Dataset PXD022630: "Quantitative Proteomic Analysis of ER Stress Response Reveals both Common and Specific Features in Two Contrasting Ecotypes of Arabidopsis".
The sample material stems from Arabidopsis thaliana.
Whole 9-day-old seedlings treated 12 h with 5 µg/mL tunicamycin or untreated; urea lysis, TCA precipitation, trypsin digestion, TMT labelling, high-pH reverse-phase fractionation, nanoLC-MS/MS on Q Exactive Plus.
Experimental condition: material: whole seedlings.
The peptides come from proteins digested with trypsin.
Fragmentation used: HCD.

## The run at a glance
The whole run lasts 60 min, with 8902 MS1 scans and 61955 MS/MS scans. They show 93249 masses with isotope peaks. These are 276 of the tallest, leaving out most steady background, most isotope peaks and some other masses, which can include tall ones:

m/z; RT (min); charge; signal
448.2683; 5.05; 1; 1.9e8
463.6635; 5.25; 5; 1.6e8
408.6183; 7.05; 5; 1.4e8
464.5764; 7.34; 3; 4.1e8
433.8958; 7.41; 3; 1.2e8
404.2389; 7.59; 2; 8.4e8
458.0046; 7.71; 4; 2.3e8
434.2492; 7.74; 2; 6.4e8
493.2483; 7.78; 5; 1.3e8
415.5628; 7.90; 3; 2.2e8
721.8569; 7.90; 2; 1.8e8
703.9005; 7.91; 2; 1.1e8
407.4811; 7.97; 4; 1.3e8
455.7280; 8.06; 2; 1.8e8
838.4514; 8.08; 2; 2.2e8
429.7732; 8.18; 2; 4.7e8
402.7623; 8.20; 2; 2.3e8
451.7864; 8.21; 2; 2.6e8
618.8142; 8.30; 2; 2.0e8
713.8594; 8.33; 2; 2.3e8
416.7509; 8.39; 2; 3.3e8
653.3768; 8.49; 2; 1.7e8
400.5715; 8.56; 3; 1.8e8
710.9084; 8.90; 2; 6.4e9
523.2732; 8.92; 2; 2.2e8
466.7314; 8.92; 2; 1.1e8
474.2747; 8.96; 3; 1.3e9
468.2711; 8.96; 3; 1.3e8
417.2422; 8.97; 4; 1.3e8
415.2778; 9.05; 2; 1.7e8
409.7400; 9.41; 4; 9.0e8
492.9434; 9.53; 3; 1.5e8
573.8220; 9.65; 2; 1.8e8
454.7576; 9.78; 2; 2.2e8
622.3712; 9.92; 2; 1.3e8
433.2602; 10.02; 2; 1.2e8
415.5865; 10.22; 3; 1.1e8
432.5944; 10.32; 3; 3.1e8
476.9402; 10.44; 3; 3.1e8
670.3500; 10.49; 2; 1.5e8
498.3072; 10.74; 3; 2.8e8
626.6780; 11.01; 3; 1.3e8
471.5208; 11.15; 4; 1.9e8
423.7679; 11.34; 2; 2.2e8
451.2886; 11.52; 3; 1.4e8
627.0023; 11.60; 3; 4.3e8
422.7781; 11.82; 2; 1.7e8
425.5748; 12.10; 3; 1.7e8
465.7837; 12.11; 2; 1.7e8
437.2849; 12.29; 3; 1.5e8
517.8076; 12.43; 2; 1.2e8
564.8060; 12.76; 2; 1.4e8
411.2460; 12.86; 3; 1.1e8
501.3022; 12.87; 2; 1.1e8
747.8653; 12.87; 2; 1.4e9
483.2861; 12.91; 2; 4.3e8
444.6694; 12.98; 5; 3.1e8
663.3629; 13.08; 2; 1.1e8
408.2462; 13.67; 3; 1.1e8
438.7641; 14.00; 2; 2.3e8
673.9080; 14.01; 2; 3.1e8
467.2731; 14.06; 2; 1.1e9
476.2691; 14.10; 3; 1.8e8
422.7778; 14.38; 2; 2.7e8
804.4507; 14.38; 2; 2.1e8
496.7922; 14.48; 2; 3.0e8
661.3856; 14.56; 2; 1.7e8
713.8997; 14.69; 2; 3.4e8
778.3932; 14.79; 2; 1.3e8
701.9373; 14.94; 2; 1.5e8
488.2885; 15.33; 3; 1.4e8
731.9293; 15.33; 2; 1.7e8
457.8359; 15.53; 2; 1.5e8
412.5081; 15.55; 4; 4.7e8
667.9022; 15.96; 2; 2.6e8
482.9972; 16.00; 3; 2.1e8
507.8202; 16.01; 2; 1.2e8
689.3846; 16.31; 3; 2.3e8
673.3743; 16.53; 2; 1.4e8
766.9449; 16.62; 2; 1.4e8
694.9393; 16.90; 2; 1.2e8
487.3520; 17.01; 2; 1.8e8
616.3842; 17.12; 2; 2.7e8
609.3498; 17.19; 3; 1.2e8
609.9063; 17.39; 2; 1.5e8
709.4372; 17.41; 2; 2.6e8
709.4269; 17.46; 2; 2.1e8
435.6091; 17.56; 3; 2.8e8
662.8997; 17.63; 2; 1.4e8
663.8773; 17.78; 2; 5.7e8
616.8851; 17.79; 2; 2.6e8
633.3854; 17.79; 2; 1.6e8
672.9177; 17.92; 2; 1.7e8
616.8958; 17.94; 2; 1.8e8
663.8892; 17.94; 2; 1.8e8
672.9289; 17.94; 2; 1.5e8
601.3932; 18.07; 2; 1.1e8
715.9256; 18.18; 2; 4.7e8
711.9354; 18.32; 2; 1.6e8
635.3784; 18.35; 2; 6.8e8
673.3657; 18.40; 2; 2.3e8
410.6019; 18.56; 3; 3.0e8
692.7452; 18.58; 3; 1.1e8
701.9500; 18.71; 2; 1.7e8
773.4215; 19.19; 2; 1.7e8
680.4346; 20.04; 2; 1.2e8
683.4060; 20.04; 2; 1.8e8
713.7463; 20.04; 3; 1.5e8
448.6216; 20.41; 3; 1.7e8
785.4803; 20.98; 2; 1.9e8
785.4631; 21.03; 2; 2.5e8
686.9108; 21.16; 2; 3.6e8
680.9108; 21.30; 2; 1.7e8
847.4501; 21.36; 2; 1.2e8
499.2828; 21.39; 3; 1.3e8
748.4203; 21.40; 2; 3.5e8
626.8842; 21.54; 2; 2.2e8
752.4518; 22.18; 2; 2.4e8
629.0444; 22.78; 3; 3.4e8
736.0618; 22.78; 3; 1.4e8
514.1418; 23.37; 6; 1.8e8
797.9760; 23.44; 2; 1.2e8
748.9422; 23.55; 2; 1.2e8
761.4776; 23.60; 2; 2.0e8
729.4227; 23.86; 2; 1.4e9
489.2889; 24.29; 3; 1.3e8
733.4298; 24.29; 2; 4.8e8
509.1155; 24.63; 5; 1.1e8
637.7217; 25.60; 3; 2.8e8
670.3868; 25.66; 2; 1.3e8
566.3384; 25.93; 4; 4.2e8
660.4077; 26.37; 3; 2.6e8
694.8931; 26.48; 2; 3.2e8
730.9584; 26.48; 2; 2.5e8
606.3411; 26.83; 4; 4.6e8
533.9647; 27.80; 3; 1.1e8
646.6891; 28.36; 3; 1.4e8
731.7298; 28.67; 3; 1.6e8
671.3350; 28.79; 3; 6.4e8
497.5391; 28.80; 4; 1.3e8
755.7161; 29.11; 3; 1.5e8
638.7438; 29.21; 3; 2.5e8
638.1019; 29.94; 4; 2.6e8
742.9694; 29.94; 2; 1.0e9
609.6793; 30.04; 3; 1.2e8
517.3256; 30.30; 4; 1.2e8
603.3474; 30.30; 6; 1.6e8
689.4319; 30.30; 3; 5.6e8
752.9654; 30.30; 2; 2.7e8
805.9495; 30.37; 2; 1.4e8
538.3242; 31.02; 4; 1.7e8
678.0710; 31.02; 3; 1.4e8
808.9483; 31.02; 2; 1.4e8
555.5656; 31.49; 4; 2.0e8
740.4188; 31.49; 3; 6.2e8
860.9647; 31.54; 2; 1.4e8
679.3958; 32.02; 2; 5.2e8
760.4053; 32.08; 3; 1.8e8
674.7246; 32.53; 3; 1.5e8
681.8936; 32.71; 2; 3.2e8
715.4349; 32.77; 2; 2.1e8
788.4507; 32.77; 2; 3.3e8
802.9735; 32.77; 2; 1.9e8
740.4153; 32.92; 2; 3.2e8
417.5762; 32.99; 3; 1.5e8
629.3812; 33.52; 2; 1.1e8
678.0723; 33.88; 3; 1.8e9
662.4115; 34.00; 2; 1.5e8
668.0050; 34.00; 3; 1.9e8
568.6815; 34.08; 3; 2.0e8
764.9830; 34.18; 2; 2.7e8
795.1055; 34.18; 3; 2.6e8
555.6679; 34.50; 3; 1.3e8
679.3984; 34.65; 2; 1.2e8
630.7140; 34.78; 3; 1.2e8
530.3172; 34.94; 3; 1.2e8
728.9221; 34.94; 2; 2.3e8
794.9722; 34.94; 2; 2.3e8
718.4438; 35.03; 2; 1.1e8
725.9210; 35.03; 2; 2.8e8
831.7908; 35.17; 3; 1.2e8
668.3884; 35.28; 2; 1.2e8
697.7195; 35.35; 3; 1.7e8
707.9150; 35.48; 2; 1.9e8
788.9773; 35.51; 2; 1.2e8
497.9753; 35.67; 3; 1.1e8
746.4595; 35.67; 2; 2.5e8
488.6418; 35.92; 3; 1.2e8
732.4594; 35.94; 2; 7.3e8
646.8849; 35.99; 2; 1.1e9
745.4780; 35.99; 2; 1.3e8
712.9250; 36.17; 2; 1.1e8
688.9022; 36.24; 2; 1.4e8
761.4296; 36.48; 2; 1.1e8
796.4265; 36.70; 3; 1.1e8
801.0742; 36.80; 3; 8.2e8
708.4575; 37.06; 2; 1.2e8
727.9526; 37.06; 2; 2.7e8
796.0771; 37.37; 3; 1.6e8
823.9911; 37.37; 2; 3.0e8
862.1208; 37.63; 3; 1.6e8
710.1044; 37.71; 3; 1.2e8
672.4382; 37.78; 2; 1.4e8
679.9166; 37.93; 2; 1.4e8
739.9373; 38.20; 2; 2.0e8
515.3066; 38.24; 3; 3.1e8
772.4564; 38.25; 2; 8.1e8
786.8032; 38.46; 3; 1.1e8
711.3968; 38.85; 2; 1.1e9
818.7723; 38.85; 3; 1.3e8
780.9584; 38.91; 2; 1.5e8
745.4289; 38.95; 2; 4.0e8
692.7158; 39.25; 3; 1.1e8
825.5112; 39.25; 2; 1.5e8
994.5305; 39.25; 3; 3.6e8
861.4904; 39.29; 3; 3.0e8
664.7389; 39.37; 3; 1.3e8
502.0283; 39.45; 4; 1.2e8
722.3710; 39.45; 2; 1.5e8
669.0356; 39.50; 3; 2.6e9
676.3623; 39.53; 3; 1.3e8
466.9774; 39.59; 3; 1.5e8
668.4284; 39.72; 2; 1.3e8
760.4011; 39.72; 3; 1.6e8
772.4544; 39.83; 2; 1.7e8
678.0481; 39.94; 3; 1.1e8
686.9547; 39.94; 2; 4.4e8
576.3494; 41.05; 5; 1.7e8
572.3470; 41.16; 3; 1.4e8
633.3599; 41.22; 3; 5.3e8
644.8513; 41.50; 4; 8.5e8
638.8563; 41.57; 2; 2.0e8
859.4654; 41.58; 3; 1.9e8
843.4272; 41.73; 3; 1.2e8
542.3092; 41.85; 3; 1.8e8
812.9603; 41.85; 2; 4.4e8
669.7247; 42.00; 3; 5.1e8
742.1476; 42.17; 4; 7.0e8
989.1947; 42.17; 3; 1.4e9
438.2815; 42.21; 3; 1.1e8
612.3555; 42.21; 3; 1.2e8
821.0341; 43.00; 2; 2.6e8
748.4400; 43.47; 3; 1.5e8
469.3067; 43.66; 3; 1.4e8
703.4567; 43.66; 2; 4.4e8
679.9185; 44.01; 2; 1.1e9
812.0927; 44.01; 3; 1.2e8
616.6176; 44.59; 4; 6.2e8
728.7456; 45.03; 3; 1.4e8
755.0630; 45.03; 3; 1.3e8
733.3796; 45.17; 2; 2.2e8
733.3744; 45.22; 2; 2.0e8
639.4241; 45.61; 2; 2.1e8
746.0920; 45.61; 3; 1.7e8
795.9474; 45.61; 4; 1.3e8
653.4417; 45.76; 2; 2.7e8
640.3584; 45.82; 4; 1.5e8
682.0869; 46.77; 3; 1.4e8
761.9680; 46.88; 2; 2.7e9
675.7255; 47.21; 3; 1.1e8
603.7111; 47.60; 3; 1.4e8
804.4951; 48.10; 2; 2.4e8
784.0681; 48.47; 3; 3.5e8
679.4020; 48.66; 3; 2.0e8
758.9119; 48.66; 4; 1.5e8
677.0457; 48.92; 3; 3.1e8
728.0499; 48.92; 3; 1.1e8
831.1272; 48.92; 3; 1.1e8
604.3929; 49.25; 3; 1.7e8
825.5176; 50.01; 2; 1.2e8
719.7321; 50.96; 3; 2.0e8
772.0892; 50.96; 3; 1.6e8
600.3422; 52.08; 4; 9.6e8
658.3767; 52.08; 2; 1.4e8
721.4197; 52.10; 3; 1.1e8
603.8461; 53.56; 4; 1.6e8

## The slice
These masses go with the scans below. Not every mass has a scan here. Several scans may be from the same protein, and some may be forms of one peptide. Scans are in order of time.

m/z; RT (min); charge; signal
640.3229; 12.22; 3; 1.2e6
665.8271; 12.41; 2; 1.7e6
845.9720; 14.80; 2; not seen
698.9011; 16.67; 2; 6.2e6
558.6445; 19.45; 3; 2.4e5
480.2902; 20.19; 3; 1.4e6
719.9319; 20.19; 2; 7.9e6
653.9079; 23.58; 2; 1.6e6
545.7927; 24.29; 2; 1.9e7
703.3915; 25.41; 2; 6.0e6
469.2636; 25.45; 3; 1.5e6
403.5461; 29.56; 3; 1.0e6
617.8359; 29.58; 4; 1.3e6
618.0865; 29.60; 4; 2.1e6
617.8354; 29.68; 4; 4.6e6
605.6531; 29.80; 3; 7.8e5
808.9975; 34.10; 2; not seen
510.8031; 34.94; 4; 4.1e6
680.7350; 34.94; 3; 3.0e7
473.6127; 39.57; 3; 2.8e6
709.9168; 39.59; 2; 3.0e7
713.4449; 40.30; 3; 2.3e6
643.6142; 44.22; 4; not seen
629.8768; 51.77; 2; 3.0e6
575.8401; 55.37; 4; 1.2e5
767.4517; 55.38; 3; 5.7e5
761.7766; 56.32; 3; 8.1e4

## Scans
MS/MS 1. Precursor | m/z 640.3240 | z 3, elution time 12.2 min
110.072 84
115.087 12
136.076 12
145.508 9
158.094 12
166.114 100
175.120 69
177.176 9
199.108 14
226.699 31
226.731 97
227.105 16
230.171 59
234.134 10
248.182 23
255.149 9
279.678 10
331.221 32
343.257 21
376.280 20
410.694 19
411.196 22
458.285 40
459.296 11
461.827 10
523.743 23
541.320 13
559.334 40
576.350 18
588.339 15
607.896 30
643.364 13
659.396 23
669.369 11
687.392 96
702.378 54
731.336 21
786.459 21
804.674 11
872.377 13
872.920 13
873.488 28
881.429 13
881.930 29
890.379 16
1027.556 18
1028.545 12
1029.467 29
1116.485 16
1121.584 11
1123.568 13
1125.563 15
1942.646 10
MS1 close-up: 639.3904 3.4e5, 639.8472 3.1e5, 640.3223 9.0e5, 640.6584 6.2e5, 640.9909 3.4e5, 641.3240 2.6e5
Best match: [TMT6plex]-IDTQVSPEEMNDRR
P(correct): 99%
From: Dihydroxy-acid dehydratase, chloroplastic (DHAD, Q9LIR4)
Ions assigned: {"y2²⁺": 166.11, "b4": 687.39, "y1": 175.12, "tag ion": 230.17, "b3": 559.33, "b2": 458.29, "y2": 331.22, "y8-NH3": 1029.47, "b6": 873.49, "y8²⁺": 523.74, "a4": 659.40, "b1": 343.26, "y12²⁺": 731.34, "b5": 786.46, "y6²⁺": 410.69, "int PE": 227.11, "y9-NH3": 1116.49, "int PE-CO": 199.11, "b3-H2O": 541.32, "b13²⁺": 872.92, "y1-NH3": 158.09, "b2 M+1": 459.30, "b4-H2O": 669.37}

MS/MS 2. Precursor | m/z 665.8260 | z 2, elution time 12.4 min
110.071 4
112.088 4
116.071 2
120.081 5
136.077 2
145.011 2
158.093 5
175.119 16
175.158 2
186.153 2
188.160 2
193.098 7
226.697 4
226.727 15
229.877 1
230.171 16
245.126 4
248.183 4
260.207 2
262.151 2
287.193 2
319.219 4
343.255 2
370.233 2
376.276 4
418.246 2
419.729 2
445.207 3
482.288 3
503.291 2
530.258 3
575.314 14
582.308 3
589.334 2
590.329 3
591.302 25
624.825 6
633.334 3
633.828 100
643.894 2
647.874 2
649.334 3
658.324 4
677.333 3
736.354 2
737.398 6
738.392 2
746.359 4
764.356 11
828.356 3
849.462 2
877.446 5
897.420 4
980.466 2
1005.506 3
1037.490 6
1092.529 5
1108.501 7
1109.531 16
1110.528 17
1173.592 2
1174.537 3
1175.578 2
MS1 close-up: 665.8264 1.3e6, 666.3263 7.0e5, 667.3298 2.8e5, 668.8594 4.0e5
Best match: [TMT6plex]-GM[Oxidation]C[Carbamidomethyl]FSLQSR
P(correct): 90%
From: Dihydroxy-acid dehydratase, chloroplastic (DHAD, Q9LIR4)
Ions assigned: {"p-CH4SO²⁺": 633.83, "tag ion": 230.17, "y1": 175.12, "b5-CH4SO": 764.36, "y6": 737.40, "b6-CH4SO": 877.45, "Imm-F": 120.08, "b8-CH4SO": 1092.53, "y1-NH3": 158.09, "y2-NH3": 245.13, "Imm-R-NH3": 112.09, "y7": 897.42, "b4-CH4SO": 677.33, "y5": 590.33, "b7-CH4SO": 1005.51, "b5": 828.36, "b3-CH4SO": 530.26, "b1": 287.19, "y4": 503.29, "y2": 262.15, "y6 M+1": 738.39, "y8-CH4SO": 980.47, "b2-CH4SO": 370.23}

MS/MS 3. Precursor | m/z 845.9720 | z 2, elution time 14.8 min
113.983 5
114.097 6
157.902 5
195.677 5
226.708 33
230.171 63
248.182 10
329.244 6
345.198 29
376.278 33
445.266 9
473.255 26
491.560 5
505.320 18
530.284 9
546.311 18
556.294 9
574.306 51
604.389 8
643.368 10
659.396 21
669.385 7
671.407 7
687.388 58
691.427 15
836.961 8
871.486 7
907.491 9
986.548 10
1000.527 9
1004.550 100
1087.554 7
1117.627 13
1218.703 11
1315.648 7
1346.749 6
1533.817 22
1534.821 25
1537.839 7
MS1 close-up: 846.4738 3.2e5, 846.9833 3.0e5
Best match: [TMT6plex]-DQTLPSESVEK[TMT6plex]
P(correct): 99%
From: AAA+ ATPase domain-containing protein (At4g02480, A0A178UYB6)
Ions assigned: {"y7": 1004.55, "tag ion": 230.17, "b4": 687.39, "b3": 574.31, "y1": 376.28, "b1": 345.20, "b2": 473.26, "a4": 659.40, "a3": 546.31, "y2": 505.32, "y4": 691.43, "y8": 1117.63, "y9": 1218.70, "y7-H2O": 986.55, "b7": 1000.53, "y6": 907.49, "b3-H2O": 556.29, "a2": 445.27, "y3": 604.39, "p-H2O²⁺": 836.96, "b10": 1315.65, "b6": 871.49, "b4-H2O": 669.39, "b8": 1087.55, "y10": 1346.75}

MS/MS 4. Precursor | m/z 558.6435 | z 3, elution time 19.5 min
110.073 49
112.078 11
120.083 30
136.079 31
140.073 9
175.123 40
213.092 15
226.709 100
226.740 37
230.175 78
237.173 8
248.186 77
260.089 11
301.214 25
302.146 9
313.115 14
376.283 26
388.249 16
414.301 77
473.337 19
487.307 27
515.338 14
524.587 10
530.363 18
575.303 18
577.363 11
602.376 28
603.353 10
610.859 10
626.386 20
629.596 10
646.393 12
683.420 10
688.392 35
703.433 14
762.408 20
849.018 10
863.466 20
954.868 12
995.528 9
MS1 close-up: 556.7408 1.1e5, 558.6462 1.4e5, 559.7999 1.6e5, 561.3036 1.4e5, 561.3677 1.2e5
Best match: [TMT6plex]-ALPDGQTC[Carbamidomethyl]SNLIR
P(correct): 98%
From: Pentatricopeptide repeat-containing protein At5g13770, chloroplastic (At5g13770, Q66GP4)
Ions assigned: {"tag ion": 230.18, "b2": 414.30, "y1": 175.12, "y5": 602.38, "b1": 301.21, "b4": 626.39, "y6": 762.41, "y7": 863.47, "y4": 515.34}

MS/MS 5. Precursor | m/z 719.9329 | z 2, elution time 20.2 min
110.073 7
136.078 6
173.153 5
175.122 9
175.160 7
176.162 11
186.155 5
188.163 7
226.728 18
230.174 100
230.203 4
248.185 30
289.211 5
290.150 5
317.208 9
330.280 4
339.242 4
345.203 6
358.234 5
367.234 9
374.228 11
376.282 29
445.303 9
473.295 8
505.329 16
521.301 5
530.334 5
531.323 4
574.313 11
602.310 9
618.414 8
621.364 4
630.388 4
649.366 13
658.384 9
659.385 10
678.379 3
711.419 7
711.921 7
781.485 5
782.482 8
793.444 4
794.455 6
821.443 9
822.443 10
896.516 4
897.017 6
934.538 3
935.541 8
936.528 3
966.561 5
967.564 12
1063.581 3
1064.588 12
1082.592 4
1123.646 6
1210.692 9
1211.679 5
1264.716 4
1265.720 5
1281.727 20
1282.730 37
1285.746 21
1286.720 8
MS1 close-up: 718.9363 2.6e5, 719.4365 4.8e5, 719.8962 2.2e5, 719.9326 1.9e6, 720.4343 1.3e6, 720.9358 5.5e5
Best match: [TMT6plex]-SGVGQYLEK[TMT6plex]
P(correct): 99%
From: Nodulin-related protein 1 (NRP1, Q9ZQ80)
Ions assigned: {"tag ion": 230.17, "y1": 376.28, "y2": 505.33, "b2": 374.23, "b6": 821.44, "b5": 658.38, "b1": 317.21, "a3": 445.30, "b3": 473.30, "y3": 618.41, "p-NH3²⁺ M+1": 711.92, "p-NH3²⁺": 711.42, "Imm-Y": 136.08, "a1": 289.21, "y4": 781.49, "y6": 966.56, "a6": 793.44, "a5": 630.39, "b7": 934.54, "b8": 1063.58}

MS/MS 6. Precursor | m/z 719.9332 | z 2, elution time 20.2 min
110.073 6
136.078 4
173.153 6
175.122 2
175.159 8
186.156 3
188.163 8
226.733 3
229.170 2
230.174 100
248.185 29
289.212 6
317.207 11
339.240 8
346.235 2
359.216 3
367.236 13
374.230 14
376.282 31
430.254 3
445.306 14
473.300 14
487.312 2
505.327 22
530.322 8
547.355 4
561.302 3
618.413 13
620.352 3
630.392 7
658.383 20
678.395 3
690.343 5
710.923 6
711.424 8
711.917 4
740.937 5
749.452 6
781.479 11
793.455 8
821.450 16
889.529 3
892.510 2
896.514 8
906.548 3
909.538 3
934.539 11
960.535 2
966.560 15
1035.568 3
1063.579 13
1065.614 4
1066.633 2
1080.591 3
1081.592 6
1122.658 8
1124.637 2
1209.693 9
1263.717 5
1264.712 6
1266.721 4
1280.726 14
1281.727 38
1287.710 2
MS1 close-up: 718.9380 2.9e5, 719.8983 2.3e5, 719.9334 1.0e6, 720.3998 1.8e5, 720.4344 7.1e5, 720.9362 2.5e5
Same precursor as scan 5 and at about the same time. The peaks in common include scan 5's b6, b7, b8, y1, y2, y3, y4 and y6.
Best match: [TMT6plex]-SGVGQYLEK[TMT6plex]
P(correct): 99%
From: Nodulin-related protein 1 (NRP1, Q9ZQ80)
Ions assigned: {"tag ion": 230.17, "y1": 376.28, "y2": 505.33, "b5": 658.38, "b6": 821.45, "y6": 966.56, "b2": 374.23, "b3": 473.30, "a3": 445.31, "y3": 618.41, "b8": 1063.58, "y4": 781.48, "b7": 934.54, "b1": 317.21, "y8": 1122.66, "a6": 793.46, "b4": 530.32, "p-NH3²⁺": 711.42, "a5": 630.39, "a1": 289.21, "p-H2O²⁺": 710.92, "p-NH3²⁺ M+1": 711.92, "Imm-Y": 136.08, "y5": 909.54, "a7": 906.55, "a2": 346.24, "y5-NH3": 892.51, "y2-H2O": 487.31}

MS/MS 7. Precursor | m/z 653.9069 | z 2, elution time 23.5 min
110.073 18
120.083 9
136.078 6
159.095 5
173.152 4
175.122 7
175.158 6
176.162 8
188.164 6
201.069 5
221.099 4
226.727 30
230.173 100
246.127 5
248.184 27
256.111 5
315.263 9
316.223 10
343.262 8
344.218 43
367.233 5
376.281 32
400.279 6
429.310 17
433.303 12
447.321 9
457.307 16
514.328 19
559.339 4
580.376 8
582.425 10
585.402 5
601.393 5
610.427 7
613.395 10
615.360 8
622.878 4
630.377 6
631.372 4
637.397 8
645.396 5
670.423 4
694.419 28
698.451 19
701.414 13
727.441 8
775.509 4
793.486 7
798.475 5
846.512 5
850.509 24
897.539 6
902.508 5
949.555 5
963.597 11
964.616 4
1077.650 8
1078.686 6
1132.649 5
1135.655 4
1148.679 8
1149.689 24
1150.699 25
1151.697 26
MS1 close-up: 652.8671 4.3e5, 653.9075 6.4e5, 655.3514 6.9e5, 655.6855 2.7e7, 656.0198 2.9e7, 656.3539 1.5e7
Best match: [TMT6plex]-NIGVGGFGK[TMT6plex]
P(correct): 99%
From: Receptor-like protein kinase HERK 1 (HERK1, Q9LX66)
Ions assigned: {"tag ion": 230.17, "b1": 344.22, "y1": 376.28, "y5": 694.42, "y7": 850.51, "b3": 514.33, "a2": 429.31, "b2": 457.31, "y2": 433.30, "y8": 963.60, "b4": 613.40, "a1": 316.22, "Imm-F": 120.08, "y4": 637.40, "y3": 580.38, "b6": 727.44, "y6": 793.49, "a4": 585.40, "p-NH3²⁺": 645.40, "b5": 670.42, "y8 M+1": 964.62}
Likely interfering peptide: [TMT6plex]-SIEAAPVPTSSAAVAK[TMT6plex]/3 at m/z 653.06, with y2 447.32, b3 559.34, b4 630.38, b5 701.41, y6 775.51, b6 798.48, b7 897.54

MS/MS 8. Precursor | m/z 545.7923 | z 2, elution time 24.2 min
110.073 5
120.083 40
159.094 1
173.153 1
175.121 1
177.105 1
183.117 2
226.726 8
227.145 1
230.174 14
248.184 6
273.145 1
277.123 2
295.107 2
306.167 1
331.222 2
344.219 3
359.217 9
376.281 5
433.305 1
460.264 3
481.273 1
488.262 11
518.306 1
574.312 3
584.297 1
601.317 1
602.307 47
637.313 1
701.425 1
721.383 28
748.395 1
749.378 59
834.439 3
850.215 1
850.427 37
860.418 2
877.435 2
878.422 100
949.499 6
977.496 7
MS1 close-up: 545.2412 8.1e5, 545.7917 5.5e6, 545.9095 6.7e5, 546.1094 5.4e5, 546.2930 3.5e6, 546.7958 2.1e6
Best match: no confident match

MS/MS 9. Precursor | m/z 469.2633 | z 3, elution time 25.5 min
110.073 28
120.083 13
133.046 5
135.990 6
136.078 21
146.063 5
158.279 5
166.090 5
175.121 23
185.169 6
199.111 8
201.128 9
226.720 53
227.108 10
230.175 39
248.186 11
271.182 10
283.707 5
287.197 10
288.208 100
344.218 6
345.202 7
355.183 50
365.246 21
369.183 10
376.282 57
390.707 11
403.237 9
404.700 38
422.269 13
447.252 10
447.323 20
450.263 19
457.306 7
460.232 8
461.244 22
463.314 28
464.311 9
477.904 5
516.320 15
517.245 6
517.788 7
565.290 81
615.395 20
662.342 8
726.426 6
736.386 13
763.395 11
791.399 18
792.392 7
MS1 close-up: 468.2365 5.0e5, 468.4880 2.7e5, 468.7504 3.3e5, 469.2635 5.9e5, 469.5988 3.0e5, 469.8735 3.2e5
Best match: [TMT6plex]-GYDPEVIDIR
P(correct): 99%
From: Pyruvate dehydrogenase E1 component subunit beta-2, chloroplastic (PDH-E1 BETA, Q9C6Z3) (or a close relative)
Ions assigned: {"y2": 288.21, "b3": 565.29, "tag ion": 230.18, "y1": 175.12, "Imm-Y": 136.08, "y5": 615.40, "b2": 450.26, "b5": 791.40, "y4": 516.32, "a2": 422.27, "a5": 763.40, "b1": 287.20, "y2-NH3": 271.18, "y3": 403.24, "b4": 662.34, "b5 M+1": 792.39, "y6-H2O": 726.43}

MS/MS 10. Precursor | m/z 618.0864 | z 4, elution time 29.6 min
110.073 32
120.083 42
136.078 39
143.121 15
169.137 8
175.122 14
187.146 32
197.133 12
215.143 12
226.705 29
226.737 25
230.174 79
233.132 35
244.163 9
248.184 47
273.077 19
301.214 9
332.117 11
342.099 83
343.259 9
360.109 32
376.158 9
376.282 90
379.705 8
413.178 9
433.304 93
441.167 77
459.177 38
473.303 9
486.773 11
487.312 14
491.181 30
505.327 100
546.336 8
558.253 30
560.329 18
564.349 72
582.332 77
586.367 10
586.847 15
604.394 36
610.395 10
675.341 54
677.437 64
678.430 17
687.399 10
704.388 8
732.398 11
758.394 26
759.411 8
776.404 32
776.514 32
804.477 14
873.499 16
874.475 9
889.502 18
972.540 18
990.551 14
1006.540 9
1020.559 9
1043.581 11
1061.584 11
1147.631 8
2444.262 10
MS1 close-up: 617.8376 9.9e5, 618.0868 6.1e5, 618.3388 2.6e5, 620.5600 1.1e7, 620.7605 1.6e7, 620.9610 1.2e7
Best match: [TMT6plex]-AATSDTLTAPYN[Deamidated]DLEAVEK[TMT6plex] with an M+1 precursor
P(correct): 80%
Other candidates: [TMT6plex]-AATSDTLTAPYNDLEAVEK[TMT6plex] with an M+2 precursor 5%
The 1 Da shift has two readings: isotope or deamidation.
From: Glutamate-1-semialdehyde 2,1-aminomutase 1, chloroplastic (GSA1, P42799)
Ions assigned (top candidate): {"y2": 505.33, "y1": 376.28, "tag ion": 230.17, "Imm-Y": 136.08, "y3": 604.39, "b6": 776.40, "int PYN[Deamidated]D": 491.18, "b6-H2O": 758.39, "b7": 889.50, "b4": 560.33, "b8-H2O": 972.54, "y2-H2O": 487.31, "y5": 804.48, "b8": 990.55, "b9": 1061.58, "b9-H2O": 1043.58, "b3": 473.30, "b1": 301.21, "y2-H2O²⁺": 244.16, "int PYN[Deamidated]": 376.16, "y10²⁺": 704.39, "y8": 1147.63}

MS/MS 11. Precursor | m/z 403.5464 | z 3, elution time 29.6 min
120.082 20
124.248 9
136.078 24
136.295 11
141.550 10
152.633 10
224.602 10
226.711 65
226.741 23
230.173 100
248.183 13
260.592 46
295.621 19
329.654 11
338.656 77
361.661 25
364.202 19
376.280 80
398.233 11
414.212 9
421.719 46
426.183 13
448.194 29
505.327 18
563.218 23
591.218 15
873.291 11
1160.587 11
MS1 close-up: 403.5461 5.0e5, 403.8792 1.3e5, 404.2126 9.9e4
Best match: [Acetyl]-M[Oxidation]TNDALEK[TMT6plex]
P(correct): 80%
Other candidates: anything else 20%
From: F-box associated beta-propeller type 1 domain-containing protein (AXX17_At1g55520, A0A178WEG6), if the peptide is right
Ions assigned: {"tag ion": 230.17, "y1": 376.28, "a5": 563.22, "y2": 505.33, "b5": 591.22}

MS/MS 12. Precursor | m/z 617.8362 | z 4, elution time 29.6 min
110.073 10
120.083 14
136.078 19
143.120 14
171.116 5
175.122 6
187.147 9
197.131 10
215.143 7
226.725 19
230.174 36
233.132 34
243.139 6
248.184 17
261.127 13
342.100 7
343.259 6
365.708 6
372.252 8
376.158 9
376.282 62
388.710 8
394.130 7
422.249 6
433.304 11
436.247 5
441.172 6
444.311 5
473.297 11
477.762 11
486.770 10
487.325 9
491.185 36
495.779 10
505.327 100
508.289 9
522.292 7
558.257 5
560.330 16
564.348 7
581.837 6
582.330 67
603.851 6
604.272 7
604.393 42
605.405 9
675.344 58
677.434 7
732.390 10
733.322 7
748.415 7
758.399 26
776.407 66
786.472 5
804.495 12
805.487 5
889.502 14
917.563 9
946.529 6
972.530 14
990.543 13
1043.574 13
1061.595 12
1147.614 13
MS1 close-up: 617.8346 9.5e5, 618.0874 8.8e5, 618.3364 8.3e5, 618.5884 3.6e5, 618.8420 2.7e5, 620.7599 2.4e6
Best match: [TMT6plex]-AATSDTLTAPYN[Deamidated]DLEAVEK[TMT6plex]
P(correct): 85%
Other candidates: [TMT6plex]-AATSDTLTAPYNDLEAVEK[TMT6plex] with an M+1 precursor 10%
The 1 Da shift has two readings: isotope or deamidation.
From: Glutamate-1-semialdehyde 2,1-aminomutase 1, chloroplastic (GSA1, P42799)
Ions assigned (top candidate): {"y2": 505.33, "b6": 776.41, "y1": 376.28, "y3": 604.39, "tag ion": 230.17, "int PYN[Deamidated]D": 491.19, "int PY-CO": 233.13, "b6-H2O": 758.40, "Imm-Y": 136.08, "b4": 560.33, "b7": 889.50, "int AV-CO": 143.12, "b8-H2O": 972.53, "b9-H2O": 1043.57, "y8": 1147.61, "int PY": 261.13, "b8": 990.54, "b9": 1061.60, "b3": 473.30, "int TL-H2O": 197.13, "y2-H2O": 487.33, "y6": 917.56, "y3 M+1": 605.41, "int TL-CO": 187.15, "y7-NH3²⁺": 508.29, "int PYN[Deamidated]": 376.16, "b2": 372.25, "int YN[Deamidated]D": 394.13, "int TL": 215.14, "a6": 748.42, "int PYN[Deamidated]DL": 604.27, "int PYN[Deamidated]DLE": 733.32, "int LE": 243.14, "y5-H2O": 786.47, "int AV": 171.12}

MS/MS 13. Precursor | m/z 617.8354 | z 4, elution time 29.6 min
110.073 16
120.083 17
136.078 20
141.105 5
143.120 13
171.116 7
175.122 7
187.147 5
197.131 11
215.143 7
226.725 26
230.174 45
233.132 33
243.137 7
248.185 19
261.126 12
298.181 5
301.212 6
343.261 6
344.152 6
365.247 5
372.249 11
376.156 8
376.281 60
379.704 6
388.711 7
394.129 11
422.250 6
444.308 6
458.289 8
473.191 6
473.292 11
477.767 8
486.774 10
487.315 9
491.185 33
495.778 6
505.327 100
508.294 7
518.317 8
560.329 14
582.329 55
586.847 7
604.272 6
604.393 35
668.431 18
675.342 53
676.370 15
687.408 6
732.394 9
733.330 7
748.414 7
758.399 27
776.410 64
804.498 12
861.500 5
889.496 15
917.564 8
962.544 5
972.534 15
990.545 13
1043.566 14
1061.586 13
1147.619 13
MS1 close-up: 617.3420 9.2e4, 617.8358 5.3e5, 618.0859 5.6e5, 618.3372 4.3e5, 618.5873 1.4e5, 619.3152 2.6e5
The same precursor as scan 12 and at about the same time. The peaks in common include scan 12's b7, b8, b9, y1, y2, y3, y6 and y8.
Best match: [TMT6plex]-AATSDTLTAPYN[Deamidated]DLEAVEK[TMT6plex]
P(correct): 90%
Other candidates: [TMT6plex]-AATSDTLTAPYNDLEAVEK[TMT6plex] with an M+1 precursor 5%
The 1 Da shift has two readings: isotope or deamidation.
From: Glutamate-1-semialdehyde 2,1-aminomutase 1, chloroplastic (GSA1, P42799)
Ions assigned (top candidate): {"y2": 505.33, "b6": 776.41, "y1": 376.28, "tag ion": 230.17, "y3": 604.39, "int PY-CO": 233.13, "int PYN[Deamidated]D": 491.19, "b6-H2O": 758.40, "Imm-Y": 136.08, "b7": 889.50, "b8-H2O": 972.53, "b4": 560.33, "b9-H2O": 1043.57, "b8": 990.55, "int AV-CO": 143.12, "y8": 1147.62, "b9": 1061.59, "int PY": 261.13, "b3": 473.29, "int YN[Deamidated]D": 394.13, "b2": 372.25, "int TL-H2O": 197.13, "y2-H2O": 487.32, "y6": 917.56, "int PYN[Deamidated]": 376.16, "int TL": 215.14, "int AV": 171.12, "int LE": 243.14, "a6": 748.41, "y7-NH3²⁺": 508.29, "b1": 301.21, "int N[Deamidated]DLE": 473.19, "int PYN[Deamidated]DL": 604.27, "int N[Deamidated]DL": 344.15, "a7": 861.50, "a8": 962.54, "int TL-CO": 187.15}

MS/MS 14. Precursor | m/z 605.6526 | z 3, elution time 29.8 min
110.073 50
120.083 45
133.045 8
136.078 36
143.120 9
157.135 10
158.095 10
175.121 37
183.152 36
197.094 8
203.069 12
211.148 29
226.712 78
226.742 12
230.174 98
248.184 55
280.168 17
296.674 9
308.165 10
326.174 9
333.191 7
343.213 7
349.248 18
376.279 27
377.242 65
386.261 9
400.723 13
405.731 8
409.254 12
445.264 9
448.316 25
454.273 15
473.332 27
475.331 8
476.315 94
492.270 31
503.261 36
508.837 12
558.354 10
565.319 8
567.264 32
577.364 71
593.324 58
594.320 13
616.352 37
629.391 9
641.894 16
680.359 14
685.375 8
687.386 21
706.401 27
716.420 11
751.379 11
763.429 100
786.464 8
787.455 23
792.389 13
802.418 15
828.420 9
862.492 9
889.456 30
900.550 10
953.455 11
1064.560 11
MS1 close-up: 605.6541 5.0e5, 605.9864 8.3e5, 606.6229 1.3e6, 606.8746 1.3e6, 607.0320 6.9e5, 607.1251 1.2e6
Best match: [TMT6plex]-FN[Deamidated]TIGVSDAISM[Oxidation]GTR
P(correct): 99%
From: Dihydroxy-acid dehydratase, chloroplastic (DHAD, Q9LIR4)
Ions assigned: {"b5": 763.43, "tag ion": 230.17, "b1": 377.24, "b3": 593.32, "Imm-F": 120.08, "y6-CH4SO": 616.35, "y1": 175.12, "y5-CH4SO": 503.26, "y5": 567.26, "b2": 492.27, "y9-CH4SO": 889.46, "b4": 706.40, "y7-CH4SO": 687.39, "a1": 349.25, "y8-CH4SO": 802.42, "y6": 680.36, "b3 M+1": 594.32, "y9": 953.46, "y7": 751.38, "b8": 1064.56, "y1-NH3": 158.10, "b6": 862.49, "a3": 565.32, "y3": 333.19}

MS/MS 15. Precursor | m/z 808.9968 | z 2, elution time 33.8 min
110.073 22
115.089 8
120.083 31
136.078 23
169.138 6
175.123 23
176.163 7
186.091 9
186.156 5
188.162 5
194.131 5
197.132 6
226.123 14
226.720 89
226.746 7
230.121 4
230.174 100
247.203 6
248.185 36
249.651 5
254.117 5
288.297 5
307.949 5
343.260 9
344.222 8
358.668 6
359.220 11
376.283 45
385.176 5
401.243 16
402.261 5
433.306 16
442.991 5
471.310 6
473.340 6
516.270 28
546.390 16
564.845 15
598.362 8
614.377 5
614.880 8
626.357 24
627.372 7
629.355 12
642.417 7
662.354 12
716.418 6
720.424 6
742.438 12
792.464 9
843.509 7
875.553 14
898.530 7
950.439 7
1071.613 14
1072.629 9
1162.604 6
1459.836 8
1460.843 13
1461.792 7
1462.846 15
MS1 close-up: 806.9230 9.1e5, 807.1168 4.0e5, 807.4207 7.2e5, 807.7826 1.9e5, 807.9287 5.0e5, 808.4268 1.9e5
Best match: [TMT6plex]-NGDIITIDIGK[TMT6plex]
P(correct): 99%
From: Dihydroxy-acid dehydratase, chloroplastic (DHAD, Q9LIR4)
Ions assigned: {"tag ion": 230.17, "y1": 376.28, "b3": 516.27, "y3": 546.39, "b2": 401.24, "y2": 433.31, "b8": 1071.61, "y6": 875.55, "b5": 742.44, "b4": 629.36, "b8 M+1": 1072.63, "b1": 344.22, "b6": 843.51}

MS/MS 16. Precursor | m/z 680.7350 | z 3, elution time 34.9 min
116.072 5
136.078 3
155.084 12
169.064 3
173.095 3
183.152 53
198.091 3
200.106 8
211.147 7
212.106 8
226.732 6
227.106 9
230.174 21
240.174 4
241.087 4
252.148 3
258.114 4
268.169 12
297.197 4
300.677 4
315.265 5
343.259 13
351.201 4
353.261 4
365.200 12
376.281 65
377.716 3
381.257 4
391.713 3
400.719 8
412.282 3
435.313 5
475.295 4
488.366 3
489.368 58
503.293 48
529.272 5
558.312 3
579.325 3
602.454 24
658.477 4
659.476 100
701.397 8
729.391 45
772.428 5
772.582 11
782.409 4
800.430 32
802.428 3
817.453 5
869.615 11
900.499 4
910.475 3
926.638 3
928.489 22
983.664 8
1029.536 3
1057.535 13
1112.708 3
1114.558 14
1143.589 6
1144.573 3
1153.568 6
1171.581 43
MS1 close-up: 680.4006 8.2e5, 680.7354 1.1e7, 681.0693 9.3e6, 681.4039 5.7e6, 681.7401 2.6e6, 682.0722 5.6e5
Best match: [TMT6plex]-IC[Carbamidomethyl]PEAQEGGPIGLIK[TMT6plex]
P(correct): 99%
From: Dihydroxy-acid dehydratase, chloroplastic (DHAD, Q9LIR4)
Ions assigned: {"y4": 659.48, "y1": 376.28, "y2": 489.37, "int PI-CO": 183.15, "b2": 503.29, "b4": 729.39, "b9": 1171.58, "b5": 800.43, "y3": 602.45, "b6": 928.49, "tag ion": 230.17, "b8": 1114.56, "b1": 343.26, "b7": 1057.54, "int GP": 155.08, "int GPI": 268.17, "y6": 869.62, "int PE": 227.11, "y8": 983.66, "a4": 701.40, "int AQ": 200.11, "int GGP": 212.11, "int PI": 211.15, "b9-H2O": 1153.57, "a9": 1143.59, "a5": 772.43, "a1": 315.27, "y6²⁺": 435.31, "int QE": 258.11, "a6": 900.50, "a2": 475.30, "int PIGL": 381.26, "a7": 1029.54, "b6-H2O": 910.48, "a9 M+1": 1144.57, "y7": 926.64, "y9": 1112.71}

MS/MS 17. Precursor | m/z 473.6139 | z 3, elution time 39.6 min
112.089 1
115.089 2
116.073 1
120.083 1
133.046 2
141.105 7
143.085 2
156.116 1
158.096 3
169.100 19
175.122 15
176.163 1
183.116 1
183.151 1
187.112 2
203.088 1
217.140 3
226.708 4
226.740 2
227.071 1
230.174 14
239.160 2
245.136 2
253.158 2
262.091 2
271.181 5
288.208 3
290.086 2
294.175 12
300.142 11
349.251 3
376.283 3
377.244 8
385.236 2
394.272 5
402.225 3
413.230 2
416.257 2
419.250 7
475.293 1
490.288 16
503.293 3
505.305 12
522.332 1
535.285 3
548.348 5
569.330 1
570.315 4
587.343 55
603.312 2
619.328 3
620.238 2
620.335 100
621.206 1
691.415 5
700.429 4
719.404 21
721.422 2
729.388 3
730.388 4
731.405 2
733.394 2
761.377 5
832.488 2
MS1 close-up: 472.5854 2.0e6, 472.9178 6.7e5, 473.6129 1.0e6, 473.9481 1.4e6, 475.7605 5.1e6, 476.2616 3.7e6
Best match: [TMT6plex]-FQDVLPAMIR
P(correct): 99%
From: Emb2734 (AXX17_At5g19740, A0A178UQ41)
Ions assigned: {"b3": 620.34, "y5": 587.34, "b4": 719.40, "int PA": 169.10, "y4": 490.29, "y1": 175.12, "tag ion": 230.17, "b2": 505.31, "y5²⁺": 294.18, "int PAM": 300.14, "b1": 377.24, "int PA-CO": 141.11, "y3": 419.25, "y2-NH3": 271.18, "a4": 691.42, "y6": 700.43, "y5-NH3": 570.32, "int MI-CO": 217.14, "a1": 349.25, "y3-NH3": 402.23, "y2": 288.21, "y1-NH3": 158.10, "int LPAM": 413.23, "b5": 832.49, "int MI": 245.14, "b3-NH3": 603.31, "int AM": 203.09, "Imm-F": 120.08, "Imm-R-NH3": 112.09}

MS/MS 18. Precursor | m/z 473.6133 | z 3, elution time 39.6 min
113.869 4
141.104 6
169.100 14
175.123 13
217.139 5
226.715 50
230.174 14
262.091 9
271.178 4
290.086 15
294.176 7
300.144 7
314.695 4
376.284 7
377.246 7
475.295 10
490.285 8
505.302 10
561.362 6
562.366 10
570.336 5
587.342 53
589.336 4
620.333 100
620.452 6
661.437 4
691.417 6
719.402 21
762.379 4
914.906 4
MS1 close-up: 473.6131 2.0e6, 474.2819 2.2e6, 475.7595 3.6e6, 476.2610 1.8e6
The same precursor as scan 17 and at about the same time. Recurring here: that scan's b1, b2, b3, b4, y1, y4, y5 and y5²⁺.
Best match: [TMT6plex]-FQDVLPAMIR
P(correct): 99%
From: Emb2734 (AXX17_At5g19740, A0A178UQ41)
Ions assigned: {"b3": 620.33, "y5": 587.34, "b4": 719.40, "int PA": 169.10, "tag ion": 230.17, "y1": 175.12, "b2": 505.30, "y4": 490.29, "b1": 377.25, "y5²⁺": 294.18, "int PAM": 300.14, "int PA-CO": 141.10, "a4": 691.42, "y2-NH3": 271.18}

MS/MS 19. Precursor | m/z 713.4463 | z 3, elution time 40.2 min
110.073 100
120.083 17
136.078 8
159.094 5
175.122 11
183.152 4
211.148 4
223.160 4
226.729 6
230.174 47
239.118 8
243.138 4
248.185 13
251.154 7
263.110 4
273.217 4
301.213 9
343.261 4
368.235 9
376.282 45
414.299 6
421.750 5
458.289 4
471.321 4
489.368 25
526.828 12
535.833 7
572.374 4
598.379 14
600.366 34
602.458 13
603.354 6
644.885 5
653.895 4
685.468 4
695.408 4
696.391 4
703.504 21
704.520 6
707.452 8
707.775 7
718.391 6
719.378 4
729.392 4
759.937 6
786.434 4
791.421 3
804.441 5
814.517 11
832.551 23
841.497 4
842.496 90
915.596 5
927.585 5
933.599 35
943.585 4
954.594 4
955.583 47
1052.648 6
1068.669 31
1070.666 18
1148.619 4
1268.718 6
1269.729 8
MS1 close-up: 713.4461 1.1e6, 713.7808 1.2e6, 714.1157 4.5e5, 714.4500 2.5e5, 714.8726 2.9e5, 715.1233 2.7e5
Best match: [TMT6plex]-ALGEIEILHTETLLK[TMT6plex]
P(correct): 99%
From: Protein EMSY-LIKE 3 (EML3, F4K2F0)
Ions assigned: {"Imm-H": 110.07, "b6": 842.50, "tag ion": 230.17, "b7": 955.58, "y1": 376.28, "y6": 933.60, "b4": 600.37, "b8": 1068.67, "y2": 489.37, "y5": 832.55, "y4": 703.50, "y7": 1070.67, "y3": 602.46, "y7-H2O²⁺": 526.83, "b1": 301.21, "int HT": 239.12, "p-NH3³⁺": 707.78, "y7²⁺": 535.83, "int LH": 251.15, "b12-H2O²⁺": 759.94, "b2": 414.30, "y7-H2O": 1052.65, "y6-H2O": 915.60, "b10-H2O²⁺": 644.89, "a7": 927.59, "int EI": 243.14, "b10²⁺": 653.90, "a4": 572.37, "int LH-CO": 223.16, "a1": 273.22, "b3": 471.32}

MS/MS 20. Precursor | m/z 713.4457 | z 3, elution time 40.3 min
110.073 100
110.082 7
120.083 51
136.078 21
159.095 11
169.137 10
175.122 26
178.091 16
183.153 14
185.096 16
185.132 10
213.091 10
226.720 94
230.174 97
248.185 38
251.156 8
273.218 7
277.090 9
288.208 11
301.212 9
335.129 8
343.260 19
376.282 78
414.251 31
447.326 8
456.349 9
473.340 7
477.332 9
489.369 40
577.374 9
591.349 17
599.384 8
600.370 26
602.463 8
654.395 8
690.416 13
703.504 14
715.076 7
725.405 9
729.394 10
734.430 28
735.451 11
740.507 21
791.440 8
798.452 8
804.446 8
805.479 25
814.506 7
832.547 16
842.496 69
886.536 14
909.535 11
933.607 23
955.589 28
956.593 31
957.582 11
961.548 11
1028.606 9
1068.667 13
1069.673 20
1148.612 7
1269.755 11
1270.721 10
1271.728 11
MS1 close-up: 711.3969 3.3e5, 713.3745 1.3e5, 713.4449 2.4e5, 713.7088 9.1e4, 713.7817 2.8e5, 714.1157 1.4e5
Same precursor as scan 19 and at about the same time. The peaks in common include scan 19's b6, b7, b8, y1, y2, y4, y5 and y6.
Best match: [TMT6plex]-ALGEIEILHTETLLK[TMT6plex]
P(correct): 99%
From: Protein EMSY-LIKE 3 (EML3, F4K2F0)
Ions assigned: {"Imm-H": 110.07, "tag ion": 230.17, "y1": 376.28, "b6": 842.50, "y2": 489.37, "b7 M+1": 956.59, "b7": 955.59, "b4": 600.37, "y6": 933.61, "p²⁺": 1069.67, "y5": 832.55, "y4": 703.50, "b8": 1068.67, "b7 M+2": 957.58, "b1": 301.21, "a6": 814.51, "a1": 273.22}

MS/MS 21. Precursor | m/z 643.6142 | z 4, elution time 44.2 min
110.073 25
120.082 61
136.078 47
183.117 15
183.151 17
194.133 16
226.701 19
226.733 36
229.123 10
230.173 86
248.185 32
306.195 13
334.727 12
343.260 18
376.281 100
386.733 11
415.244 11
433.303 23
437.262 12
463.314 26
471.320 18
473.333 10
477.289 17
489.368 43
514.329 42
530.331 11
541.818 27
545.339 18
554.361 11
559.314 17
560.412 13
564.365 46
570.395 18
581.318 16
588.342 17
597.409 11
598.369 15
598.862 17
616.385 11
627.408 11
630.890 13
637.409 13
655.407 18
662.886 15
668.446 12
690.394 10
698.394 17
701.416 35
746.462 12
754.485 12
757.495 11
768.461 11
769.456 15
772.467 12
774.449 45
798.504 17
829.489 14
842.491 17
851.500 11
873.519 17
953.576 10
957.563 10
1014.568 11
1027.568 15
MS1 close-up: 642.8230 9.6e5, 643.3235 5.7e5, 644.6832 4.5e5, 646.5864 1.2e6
Best match: [TMT6plex]-AVATEAGANFINISMSSITSK[TMT6plex] with an M+1 precursor
P(correct): 85%
Other candidates: anything else 15%
From: AAA+ ATPase domain-containing protein (At4g02480, A0A178UYB6)
Ions assigned: {"y1": 376.28, "tag ion": 230.17, "Imm-F": 120.08, "y3": 564.37, "b5": 701.42, "y2": 463.31, "b3": 471.32, "b7": 829.49, "y5-H2O": 746.46, "b6": 772.47, "b4-H2O": 554.36, "b9": 1014.57, "y6": 851.50}

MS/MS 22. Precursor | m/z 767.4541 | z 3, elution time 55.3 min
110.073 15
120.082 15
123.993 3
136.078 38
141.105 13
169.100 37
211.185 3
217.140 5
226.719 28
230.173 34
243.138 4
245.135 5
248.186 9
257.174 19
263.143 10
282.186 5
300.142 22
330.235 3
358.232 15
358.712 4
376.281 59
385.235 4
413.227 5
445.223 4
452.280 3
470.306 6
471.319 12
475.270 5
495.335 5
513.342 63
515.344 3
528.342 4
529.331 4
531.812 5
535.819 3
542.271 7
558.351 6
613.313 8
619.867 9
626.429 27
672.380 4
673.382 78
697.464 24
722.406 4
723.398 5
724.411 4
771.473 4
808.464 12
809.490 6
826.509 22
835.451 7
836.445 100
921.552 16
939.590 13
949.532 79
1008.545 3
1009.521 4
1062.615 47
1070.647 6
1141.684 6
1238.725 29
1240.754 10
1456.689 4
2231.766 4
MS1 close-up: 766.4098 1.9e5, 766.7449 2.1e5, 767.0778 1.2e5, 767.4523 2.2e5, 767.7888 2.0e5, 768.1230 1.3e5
Best match: [TMT6plex]-QLSDYIIPAMLEALHK[TMT6plex]
P(correct): 99%
From: Emb2734 (AXX17_At5g19740, A0A178UQ41)
Ions assigned: {"b5": 836.45, "b6": 949.53, "b4": 673.38, "y2": 513.34, "y1": 376.28, "b7": 1062.62, "Imm-Y": 136.08, "int PA": 169.10, "tag ion": 230.17, "y9": 1238.73, "y3": 626.43, "y4": 697.46, "int PAM": 300.14, "y5": 826.51, "y2²⁺": 257.17, "b1": 358.23, "Imm-H": 110.07, "int PA-CO": 141.11, "y6": 939.59, "b2": 471.32, "y9²⁺": 619.87, "int PAMLEA": 613.31, "int PAMLE": 542.27, "y5-NH3": 809.49, "y6²⁺": 470.31, "y7": 1070.65, "b3": 558.35, "y8": 1141.68, "int IPAM": 413.23, "int ML-CO": 217.14, "int IPA": 282.19, "int ML": 245.14, "y2-H2O": 495.34, "int AMLE": 445.22, "int LE": 243.14, "y7²⁺": 535.82, "a1": 330.24}

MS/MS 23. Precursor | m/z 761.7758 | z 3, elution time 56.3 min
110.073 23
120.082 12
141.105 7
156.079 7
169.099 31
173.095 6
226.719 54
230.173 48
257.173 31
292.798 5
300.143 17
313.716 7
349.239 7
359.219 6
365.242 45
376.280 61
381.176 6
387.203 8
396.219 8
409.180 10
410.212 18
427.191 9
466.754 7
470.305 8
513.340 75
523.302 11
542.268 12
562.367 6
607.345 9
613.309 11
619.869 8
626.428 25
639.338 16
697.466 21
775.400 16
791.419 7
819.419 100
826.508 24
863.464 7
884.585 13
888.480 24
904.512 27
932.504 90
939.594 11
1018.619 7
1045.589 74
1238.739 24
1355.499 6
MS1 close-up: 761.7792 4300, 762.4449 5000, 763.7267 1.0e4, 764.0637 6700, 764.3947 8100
Against scan 22, the neutral mass is about 17.03 Da lighter. Shared peaks include that scan's y2²⁺, y3, y4, y5, y6, y6²⁺, y9 and y9²⁺. Shifted by that mass: scan 22's b5 to 819.42, b6 to 932.50, b7 to 1045.59.
Best match: [TMT6plex]-Q[Ammonia-loss]LSDYIIPAMLEALHK[TMT6plex]
P(correct): 70%
Other candidates: anything else 30%
From: Emb2734 (AXX17_At5g19740, A0A178UQ41), if the peptide is right
Ions assigned: {"b5": 819.42, "b6": 932.50, "y2": 513.34, "b7": 1045.59, "y1": 376.28, "tag ion": 230.17, "y2²⁺": 257.17, "int PA": 169.10, "a6": 904.51, "y3": 626.43, "y9": 1238.74, "y5": 826.51, "Imm-H": 110.07, "y4": 697.47, "int PAM": 300.14, "int PAMLE": 542.27, "int PAMLEA": 613.31, "y6": 939.59, "y9²⁺": 619.87, "y6²⁺": 470.31, "y4²⁺": 349.24, "int PA-CO": 141.11, "a5": 791.42, "y3²⁺": 313.72}

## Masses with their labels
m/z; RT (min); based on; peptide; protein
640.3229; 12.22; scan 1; [TMT6plex]-IDTQVSPEEMNDRR; DHAD
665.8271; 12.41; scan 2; [TMT6plex]-GM[Oxidation]C[Carbamidomethyl]FSLQSR; DHAD
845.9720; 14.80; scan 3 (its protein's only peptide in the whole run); [TMT6plex]-DQTLPSESVEK[TMT6plex]; AAA+ ATPase domain-containing protein (A0A178UYB6) (rests on one peptide)
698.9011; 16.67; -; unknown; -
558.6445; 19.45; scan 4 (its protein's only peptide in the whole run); [TMT6plex]-ALPDGQTC[Carbamidomethyl]SNLIR; At5g13770 (rests on one peptide)
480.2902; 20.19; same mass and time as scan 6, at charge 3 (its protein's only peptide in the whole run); [TMT6plex]-SGVGQYLEK[TMT6plex]; NRP1 (rests on one peptide)
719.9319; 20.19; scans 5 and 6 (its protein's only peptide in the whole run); [TMT6plex]-SGVGQYLEK[TMT6plex]; NRP1 (rests on one peptide)
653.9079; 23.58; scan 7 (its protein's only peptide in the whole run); [TMT6plex]-NIGVGGFGK[TMT6plex]; HERK1 (rests on one peptide)
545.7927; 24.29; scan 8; unknown; -
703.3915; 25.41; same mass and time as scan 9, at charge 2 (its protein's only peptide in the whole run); [TMT6plex]-GYDPEVIDIR; PDH-E1 BETA (or a close relative) (rests on one peptide)
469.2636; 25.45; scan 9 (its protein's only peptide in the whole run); [TMT6plex]-GYDPEVIDIR; PDH-E1 BETA (or a close relative) (rests on one peptide)
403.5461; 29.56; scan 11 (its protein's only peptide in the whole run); [Acetyl]-M[Oxidation]TNDALEK[TMT6plex] (uncertain); F-box associated beta-propeller type 1 domain-containing protein (A0A178WEG6), if the peptide is right (rests on one peptide)
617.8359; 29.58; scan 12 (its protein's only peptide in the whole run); [TMT6plex]-AATSDTLTAPYN[Deamidated]DLEAVEK[TMT6plex]; GSA1 (rests on one peptide)
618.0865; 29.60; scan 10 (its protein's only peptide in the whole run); [TMT6plex]-AATSDTLTAPYN[Deamidated]DLEAVEK[TMT6plex] with an M+1 precursor (uncertain); GSA1 (rests on one peptide)
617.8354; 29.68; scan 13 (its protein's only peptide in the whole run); [TMT6plex]-AATSDTLTAPYN[Deamidated]DLEAVEK[TMT6plex]; GSA1 (rests on one peptide)
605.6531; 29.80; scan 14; [TMT6plex]-FN[Deamidated]TIGVSDAISM[Oxidation]GTR; DHAD
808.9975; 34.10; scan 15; [TMT6plex]-NGDIITIDIGK[TMT6plex]; DHAD
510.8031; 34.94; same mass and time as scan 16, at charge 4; [TMT6plex]-IC[Carbamidomethyl]PEAQEGGPIGLIK[TMT6plex]; DHAD
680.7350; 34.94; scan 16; [TMT6plex]-IC[Carbamidomethyl]PEAQEGGPIGLIK[TMT6plex]; DHAD
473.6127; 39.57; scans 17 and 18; [TMT6plex]-FQDVLPAMIR; Emb2734 (A0A178UQ41)
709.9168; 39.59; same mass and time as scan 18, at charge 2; [TMT6plex]-FQDVLPAMIR; Emb2734 (A0A178UQ41)
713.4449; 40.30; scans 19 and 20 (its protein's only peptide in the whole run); [TMT6plex]-ALGEIEILHTETLLK[TMT6plex]; EML3 (rests on one peptide)
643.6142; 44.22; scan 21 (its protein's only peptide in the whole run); [TMT6plex]-AVATEAGANFINISMSSITSK[TMT6plex] with an M+1 precursor; AAA+ ATPase domain-containing protein (A0A178UYB6) (rests on one peptide)
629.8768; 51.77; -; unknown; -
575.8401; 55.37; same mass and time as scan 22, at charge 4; [TMT6plex]-QLSDYIIPAMLEALHK[TMT6plex]; Emb2734 (A0A178UQ41)
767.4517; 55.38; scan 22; [TMT6plex]-QLSDYIIPAMLEALHK[TMT6plex]; Emb2734 (A0A178UQ41)
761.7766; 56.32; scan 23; [TMT6plex]-Q[Ammonia-loss]LSDYIIPAMLEALHK[TMT6plex] (uncertain); Emb2734 (A0A178UQ41), if the peptide is right

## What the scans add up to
- Scans 1, 2, 14, 15 and 16: 5 peptides of Dihydroxy-acid dehydratase, chloroplastic (DHAD, Q9LIR4). These scans cover residues 125-148, 534-559 and 562-575 of its 608 residues.
- Scans 3 and 21: 2 peptides of AAA+ ATPase domain-containing protein (At4g02480, A0A178UYB6). These scans cover residues 874-884 and 1017-1037 of its 1265 residues.
- Scans 17, 18 and 22: 2 peptides of Emb2734 (AXX17_At5g19740, A0A178UQ41). These scans cover residues 226-235 and 764-779 of its 1116 residues. Scan 23 may belong here too.